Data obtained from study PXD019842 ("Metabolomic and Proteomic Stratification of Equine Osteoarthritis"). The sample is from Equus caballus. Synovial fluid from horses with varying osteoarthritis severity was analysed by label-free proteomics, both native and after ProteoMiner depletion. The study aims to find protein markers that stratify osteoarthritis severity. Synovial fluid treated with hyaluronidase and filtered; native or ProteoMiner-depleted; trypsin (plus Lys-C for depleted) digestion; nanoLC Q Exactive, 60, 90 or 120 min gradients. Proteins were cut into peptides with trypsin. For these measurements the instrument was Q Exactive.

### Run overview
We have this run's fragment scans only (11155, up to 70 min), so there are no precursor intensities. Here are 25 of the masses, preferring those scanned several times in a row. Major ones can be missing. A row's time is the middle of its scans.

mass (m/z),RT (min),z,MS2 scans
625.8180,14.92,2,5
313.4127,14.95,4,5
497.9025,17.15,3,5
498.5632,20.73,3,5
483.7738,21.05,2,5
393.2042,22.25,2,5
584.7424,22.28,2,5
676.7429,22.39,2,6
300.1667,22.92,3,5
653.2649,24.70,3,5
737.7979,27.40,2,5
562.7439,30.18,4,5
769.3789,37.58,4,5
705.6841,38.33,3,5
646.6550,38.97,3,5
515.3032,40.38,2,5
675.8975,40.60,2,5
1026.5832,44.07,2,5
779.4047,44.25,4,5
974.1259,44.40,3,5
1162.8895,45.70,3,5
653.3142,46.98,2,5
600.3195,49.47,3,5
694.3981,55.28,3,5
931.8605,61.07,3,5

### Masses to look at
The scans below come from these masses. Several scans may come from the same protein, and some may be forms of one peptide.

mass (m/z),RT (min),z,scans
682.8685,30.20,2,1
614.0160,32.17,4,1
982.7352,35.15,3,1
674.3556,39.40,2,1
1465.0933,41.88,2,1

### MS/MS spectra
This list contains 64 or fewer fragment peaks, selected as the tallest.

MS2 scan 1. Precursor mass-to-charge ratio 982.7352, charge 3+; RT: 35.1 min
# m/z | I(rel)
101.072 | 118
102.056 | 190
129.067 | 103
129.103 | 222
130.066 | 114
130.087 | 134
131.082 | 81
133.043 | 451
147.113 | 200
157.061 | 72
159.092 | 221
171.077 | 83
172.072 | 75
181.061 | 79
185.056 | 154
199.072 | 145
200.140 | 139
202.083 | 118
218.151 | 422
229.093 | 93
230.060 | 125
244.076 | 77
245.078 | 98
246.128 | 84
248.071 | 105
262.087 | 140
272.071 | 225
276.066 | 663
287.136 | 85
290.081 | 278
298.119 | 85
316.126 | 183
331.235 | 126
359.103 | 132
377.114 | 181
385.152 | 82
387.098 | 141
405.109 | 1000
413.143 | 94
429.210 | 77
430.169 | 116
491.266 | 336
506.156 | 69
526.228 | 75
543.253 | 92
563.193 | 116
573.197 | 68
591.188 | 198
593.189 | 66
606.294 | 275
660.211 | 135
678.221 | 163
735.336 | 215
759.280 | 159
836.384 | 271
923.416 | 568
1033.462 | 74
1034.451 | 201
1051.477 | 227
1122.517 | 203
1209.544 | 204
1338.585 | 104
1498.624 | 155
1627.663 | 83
Rank 1: C[+57.0215]DEWSVNSGGNIEC[+57.0215]ESAQSTEDC[+57.0215]IAK
ID confidence: 99%
Lower-ranked matches: none found
Fragment annotation:
| m/z | ion |
|---|---|
| 101.072 | Imm-Q |
| 102.056 | Imm-E |
| 129.103 | y1-H2O |
| 130.087 | y1-NH3 |
| 133.043 | a1 |
| 147.113 | y1 |
| 159.092 | Imm-W |
| 172.072 | internal-GN |
| 200.140 | y2-H2O |
| 202.083 | internal-NS |
| 218.151 | y2 |
| 229.093 | internal-GGN |
| 245.078 | internal-DE |
| 248.071 | a2 |
| 262.087 | internal-EC[+57.0215]-CO |
| 272.071 | internal-EC[+57.0215]-H2O |
| 276.066 | b2 |
| 287.136 | internal-SAQ |
| 290.081 | internal-EC[+57.0215] |
| 316.126 | internal-NSGG |
| 331.235 | y3 |
| 377.114 | a3 |
| 387.098 | b3-H2O |
| 405.109 | b3 |
| 491.266 | y4 |
| 506.156 | internal-EC[+57.0215]ES |
| 563.193 | a4 |
| 591.188 | b4 |
| 606.294 | y5 |
| 660.211 | b5-H2O |
| 678.221 | b5 |
| 735.336 | y6 |
| 759.280 | b6-H2O |
| 836.384 | y7 |
| 923.416 | y8 |
| 1033.462 | y9-H2O |
| 1034.451 | y9-NH3 |
| 1051.477 | y9 |
| 1122.517 | y10 |
| 1209.544 | y11 |
| 1338.585 | y12 |
| 1498.624 | y13 |
| 1627.663 | y14 |

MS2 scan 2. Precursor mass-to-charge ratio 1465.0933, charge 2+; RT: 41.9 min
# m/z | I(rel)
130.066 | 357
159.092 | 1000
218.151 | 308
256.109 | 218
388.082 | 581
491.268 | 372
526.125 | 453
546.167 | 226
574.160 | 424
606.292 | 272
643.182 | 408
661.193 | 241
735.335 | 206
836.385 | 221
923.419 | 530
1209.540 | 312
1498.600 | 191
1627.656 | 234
Rank 1: C[+39.9949]DEWSVNSGGNIEC[+57.0215]ESAQSTEDC[+57.0215]IAK
ID confidence: 40%
Lower-ranked matches: none found
Fragment annotation:
| m/z | ion |
|---|---|
| 159.092 | Imm-W |
| 218.151 | y2 |
| 388.082 | b3 |
| 491.268 | y4 |
| 546.167 | a4 |
| 574.160 | b4 |
| 606.292 | y5 |
| 643.182 | b5-H2O |
| 661.193 | b5 |
| 735.335 | y6 |
| 836.385 | y7 |
| 923.419 | y8 |
| 1209.540 | y11 |
| 1498.600 | y13 |
| 1627.656 | y14 |

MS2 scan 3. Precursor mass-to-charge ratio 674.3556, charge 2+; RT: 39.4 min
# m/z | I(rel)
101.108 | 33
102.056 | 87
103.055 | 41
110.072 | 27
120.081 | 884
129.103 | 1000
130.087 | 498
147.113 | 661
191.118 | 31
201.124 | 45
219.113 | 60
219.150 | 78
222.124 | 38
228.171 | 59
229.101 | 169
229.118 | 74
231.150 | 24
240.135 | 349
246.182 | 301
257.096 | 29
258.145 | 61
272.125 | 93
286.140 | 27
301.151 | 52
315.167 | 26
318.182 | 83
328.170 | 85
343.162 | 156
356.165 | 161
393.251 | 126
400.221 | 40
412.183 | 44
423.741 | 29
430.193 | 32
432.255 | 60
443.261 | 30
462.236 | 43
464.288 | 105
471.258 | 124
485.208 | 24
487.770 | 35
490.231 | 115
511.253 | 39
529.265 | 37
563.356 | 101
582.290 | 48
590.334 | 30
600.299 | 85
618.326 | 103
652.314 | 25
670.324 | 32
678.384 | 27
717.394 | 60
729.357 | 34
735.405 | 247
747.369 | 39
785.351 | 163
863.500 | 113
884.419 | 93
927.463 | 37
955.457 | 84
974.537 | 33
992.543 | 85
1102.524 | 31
Rank 1: C[+39.9949]LVEKGDVAFVK
ID confidence: 75%
Lower-ranked matches: none found
Fragment annotation:
| m/z | ion |
|---|---|
| 101.108 | Imm-K |
| 102.056 | Imm-E |
| 120.081 | Imm-F |
| 129.103 | y1-H2O |
| 130.087 | y1-NH3 |
| 147.113 | y1 |
| 191.118 | internal-AF-CO |
| 201.124 | internal-VE-CO |
| 219.113 | internal-AF |
| 228.171 | y2-H2O |
| 229.101 | a2 |
| 229.118 | internal-VE |
| 240.135 | internal-EK-H2O |
| 246.182 | y2 |
| 257.096 | b2 |
| 258.145 | internal-EK |
| 272.125 | internal-GDV |
| 286.140 | internal-DVA |
| 301.151 | internal-KGD |
| 315.167 | internal-EKG |
| 318.182 | internal-VAF |
| 328.170 | a3 |
| 343.162 | internal-GDVA |
| 356.165 | b3 |
| 393.251 | y3 |
| 400.221 | internal-KGDV |
| 423.741 | y8-NH3(2+) |
| 430.193 | internal-EKGD |
| 432.255 | y8(2+) |
| 464.288 | y4 |
| 485.208 | b4 |
| 487.770 | y9-H2O(2+) |
| 563.356 | y5 |
| 652.314 | b6-H2O |
| 670.324 | b6 |
| 678.384 | y6 |
| 717.394 | y7-H2O |
| 735.405 | y7 |
| 785.351 | b7 |
| 863.500 | y8 |
| 884.419 | b8 |
| 927.463 | a9 |
| 955.457 | b9 |
| 974.537 | y9-H2O |
| 992.543 | y9 |
| 1102.524 | b10 |

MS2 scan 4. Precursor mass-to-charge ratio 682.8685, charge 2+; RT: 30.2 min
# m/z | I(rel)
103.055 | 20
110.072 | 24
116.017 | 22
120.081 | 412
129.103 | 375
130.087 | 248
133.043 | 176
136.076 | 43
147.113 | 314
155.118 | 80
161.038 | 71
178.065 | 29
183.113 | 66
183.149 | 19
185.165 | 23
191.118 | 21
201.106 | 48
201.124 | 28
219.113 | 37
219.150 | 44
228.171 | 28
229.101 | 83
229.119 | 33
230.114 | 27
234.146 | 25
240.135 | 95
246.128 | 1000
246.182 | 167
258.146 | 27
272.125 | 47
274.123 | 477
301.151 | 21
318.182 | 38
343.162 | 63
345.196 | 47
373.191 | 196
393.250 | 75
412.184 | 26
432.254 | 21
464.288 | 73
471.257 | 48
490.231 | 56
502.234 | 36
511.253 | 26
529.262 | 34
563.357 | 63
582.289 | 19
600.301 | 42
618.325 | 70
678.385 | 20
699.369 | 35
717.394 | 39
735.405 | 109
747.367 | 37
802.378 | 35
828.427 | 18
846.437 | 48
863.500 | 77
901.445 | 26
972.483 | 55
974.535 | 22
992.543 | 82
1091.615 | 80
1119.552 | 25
Rank 1: C[+57.0215]LVEKGDVAFVK
ID confidence: 99%
Lower-ranked matches: none found
Fragment annotation:
| m/z | ion |
|---|---|
| 120.081 | Imm-F |
| 129.103 | y1-H2O |
| 130.087 | y1-NH3 |
| 133.043 | a1 |
| 147.113 | y1 |
| 191.118 | internal-AF-CO |
| 201.124 | internal-VE-CO |
| 219.113 | internal-AF |
| 228.171 | y2-H2O |
| 229.119 | internal-VE |
| 240.135 | internal-EK-H2O |
| 246.128 | a2 |
| 246.182 | y2 |
| 258.146 | internal-EK |
| 272.125 | internal-GDV |
| 274.123 | b2 |
| 301.151 | internal-KGD |
| 318.182 | internal-VAF |
| 343.162 | internal-GDVA |
| 345.196 | a3 |
| 373.191 | b3 |
| 393.250 | y3 |
| 432.254 | y8(2+) |
| 464.288 | y4 |
| 502.234 | b4 |
| 563.357 | y5 |
| 678.385 | y6 |
| 717.394 | y7-H2O |
| 735.405 | y7 |
| 802.378 | b7 |
| 863.500 | y8 |
| 901.445 | b8 |
| 972.483 | b9 |
| 974.535 | y9-H2O |
| 992.543 | y9 |
| 1091.615 | y10 |
| 1119.552 | b10 |

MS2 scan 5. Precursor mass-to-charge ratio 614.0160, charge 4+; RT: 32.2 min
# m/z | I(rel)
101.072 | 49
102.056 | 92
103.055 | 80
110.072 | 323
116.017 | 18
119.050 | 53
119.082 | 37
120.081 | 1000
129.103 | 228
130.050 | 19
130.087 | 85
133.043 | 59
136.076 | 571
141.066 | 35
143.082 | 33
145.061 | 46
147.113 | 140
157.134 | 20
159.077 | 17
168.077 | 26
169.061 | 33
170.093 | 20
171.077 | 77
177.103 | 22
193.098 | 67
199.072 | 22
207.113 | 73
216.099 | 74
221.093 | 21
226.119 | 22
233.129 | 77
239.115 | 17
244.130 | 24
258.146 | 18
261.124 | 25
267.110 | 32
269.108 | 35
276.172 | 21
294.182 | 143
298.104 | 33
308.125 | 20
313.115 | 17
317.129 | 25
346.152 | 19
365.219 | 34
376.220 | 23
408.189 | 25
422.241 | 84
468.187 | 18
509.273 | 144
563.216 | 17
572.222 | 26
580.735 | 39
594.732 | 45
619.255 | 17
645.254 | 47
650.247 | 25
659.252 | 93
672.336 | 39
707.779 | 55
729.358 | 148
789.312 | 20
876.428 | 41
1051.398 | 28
Rank 1: [+57.0215]-GTDKC[+57.0215]AC[+57.0215]SNHEPYFGYSGAFK
ID confidence: 55%
Lower-ranked matches: GTD[+57.0215]KC[+57.0215]AC[+57.0215]SNHEPYFGYSGAFK (10%); GTDK[+57.0215]C[+57.0215]AC[+57.0215]SNHEPYFGYSGAFK (5%)
The site of the modification is ambiguous.
Fragment annotation, assuming the first:
| m/z | ion |
|---|---|
| 102.056 | Imm-E |
| 110.072 | Imm-H |
| 120.081 | Imm-F |
| 129.103 | y1-H2O |
| 130.087 | y1-NH3 |
| 133.043 | Imm-C(cam) |
| 136.076 | Imm-Y |
| 145.061 | internal-SG |
| 147.113 | y1 |
| 193.098 | internal-GY-CO |
| 216.099 | b2 |
| 221.093 | internal-GY |
| 233.129 | internal-PY-CO |
| 239.115 | internal-HE-CO |
| 244.130 | internal-DK |
| 261.124 | internal-PY |
| 267.110 | internal-HE |
| 276.172 | y2-H2O |
| 294.182 | y2 |
| 308.125 | internal-GYS |
| 313.115 | b3-H2O |
| 365.219 | y3 |
| 422.241 | y4 |
| 468.187 | internal-SNHE |
| 509.273 | y5 |
| 594.732 | b10(2+) |
| 619.255 | b5 |
| 650.247 | b11-H2O(2+) |
| 659.252 | b11(2+) |
| 672.336 | y6 |
| 707.779 | b12(2+) |
| 729.358 | y7 |
| 789.312 | b13(2+) |
| 876.428 | y8 |
| 1051.398 | b9 |

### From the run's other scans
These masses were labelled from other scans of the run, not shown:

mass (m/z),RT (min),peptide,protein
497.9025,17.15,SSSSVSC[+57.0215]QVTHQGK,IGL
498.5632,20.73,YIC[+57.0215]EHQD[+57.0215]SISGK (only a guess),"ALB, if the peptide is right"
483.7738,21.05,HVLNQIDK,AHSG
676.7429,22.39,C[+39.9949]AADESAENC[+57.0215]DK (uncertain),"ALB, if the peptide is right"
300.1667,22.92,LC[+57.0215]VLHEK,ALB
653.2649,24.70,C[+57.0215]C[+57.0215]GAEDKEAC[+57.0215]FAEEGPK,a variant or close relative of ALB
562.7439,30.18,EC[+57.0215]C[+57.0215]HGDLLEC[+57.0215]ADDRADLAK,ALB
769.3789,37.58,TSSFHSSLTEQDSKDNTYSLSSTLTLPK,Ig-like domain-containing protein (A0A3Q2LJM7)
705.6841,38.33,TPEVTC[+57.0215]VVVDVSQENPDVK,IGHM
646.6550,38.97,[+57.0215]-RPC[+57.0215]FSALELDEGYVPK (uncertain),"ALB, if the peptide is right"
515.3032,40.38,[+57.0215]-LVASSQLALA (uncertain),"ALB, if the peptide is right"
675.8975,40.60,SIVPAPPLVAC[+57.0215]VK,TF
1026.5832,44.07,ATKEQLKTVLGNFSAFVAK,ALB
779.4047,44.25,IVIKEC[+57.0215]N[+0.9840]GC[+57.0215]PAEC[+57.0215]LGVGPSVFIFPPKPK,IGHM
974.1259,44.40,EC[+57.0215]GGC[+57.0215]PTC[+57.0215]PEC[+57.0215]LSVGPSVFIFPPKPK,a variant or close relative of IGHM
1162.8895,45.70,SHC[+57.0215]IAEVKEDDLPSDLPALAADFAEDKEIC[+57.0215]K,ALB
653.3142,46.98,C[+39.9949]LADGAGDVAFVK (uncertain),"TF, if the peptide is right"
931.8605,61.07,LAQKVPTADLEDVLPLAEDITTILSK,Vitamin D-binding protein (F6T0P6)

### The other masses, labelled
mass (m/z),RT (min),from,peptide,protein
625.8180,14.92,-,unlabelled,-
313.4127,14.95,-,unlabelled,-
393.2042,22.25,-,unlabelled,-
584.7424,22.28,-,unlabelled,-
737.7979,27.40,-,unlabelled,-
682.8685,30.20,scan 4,C[+57.0215]LVEKGDVAFVK,TF
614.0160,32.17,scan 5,[+57.0215]-GTDKC[+57.0215]AC[+57.0215]SNHEPYFGYSGAFK (uncertain),"TF, if the peptide is right"
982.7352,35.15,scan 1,C[+57.0215]DEWSVNSGGNIEC[+57.0215]ESAQSTEDC[+57.0215]IAK,TF
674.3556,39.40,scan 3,C[+39.9949]LVEKGDVAFVK (uncertain),"TF, if the peptide is right"
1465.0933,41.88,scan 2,C[+39.9949]DEWSVNSGGNIEC[+57.0215]ESAQSTEDC[+57.0215]IAK (only a guess),"TF, if the peptide is right"
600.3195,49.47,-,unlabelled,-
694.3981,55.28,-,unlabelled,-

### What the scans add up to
- Scans 1 and 4: 2 peptides of Serotransferrin (TF, P27425). These scans cover residues 376-401 and 550-561 of its 706 residues. Scans 2, 3 and 5 may belong here too.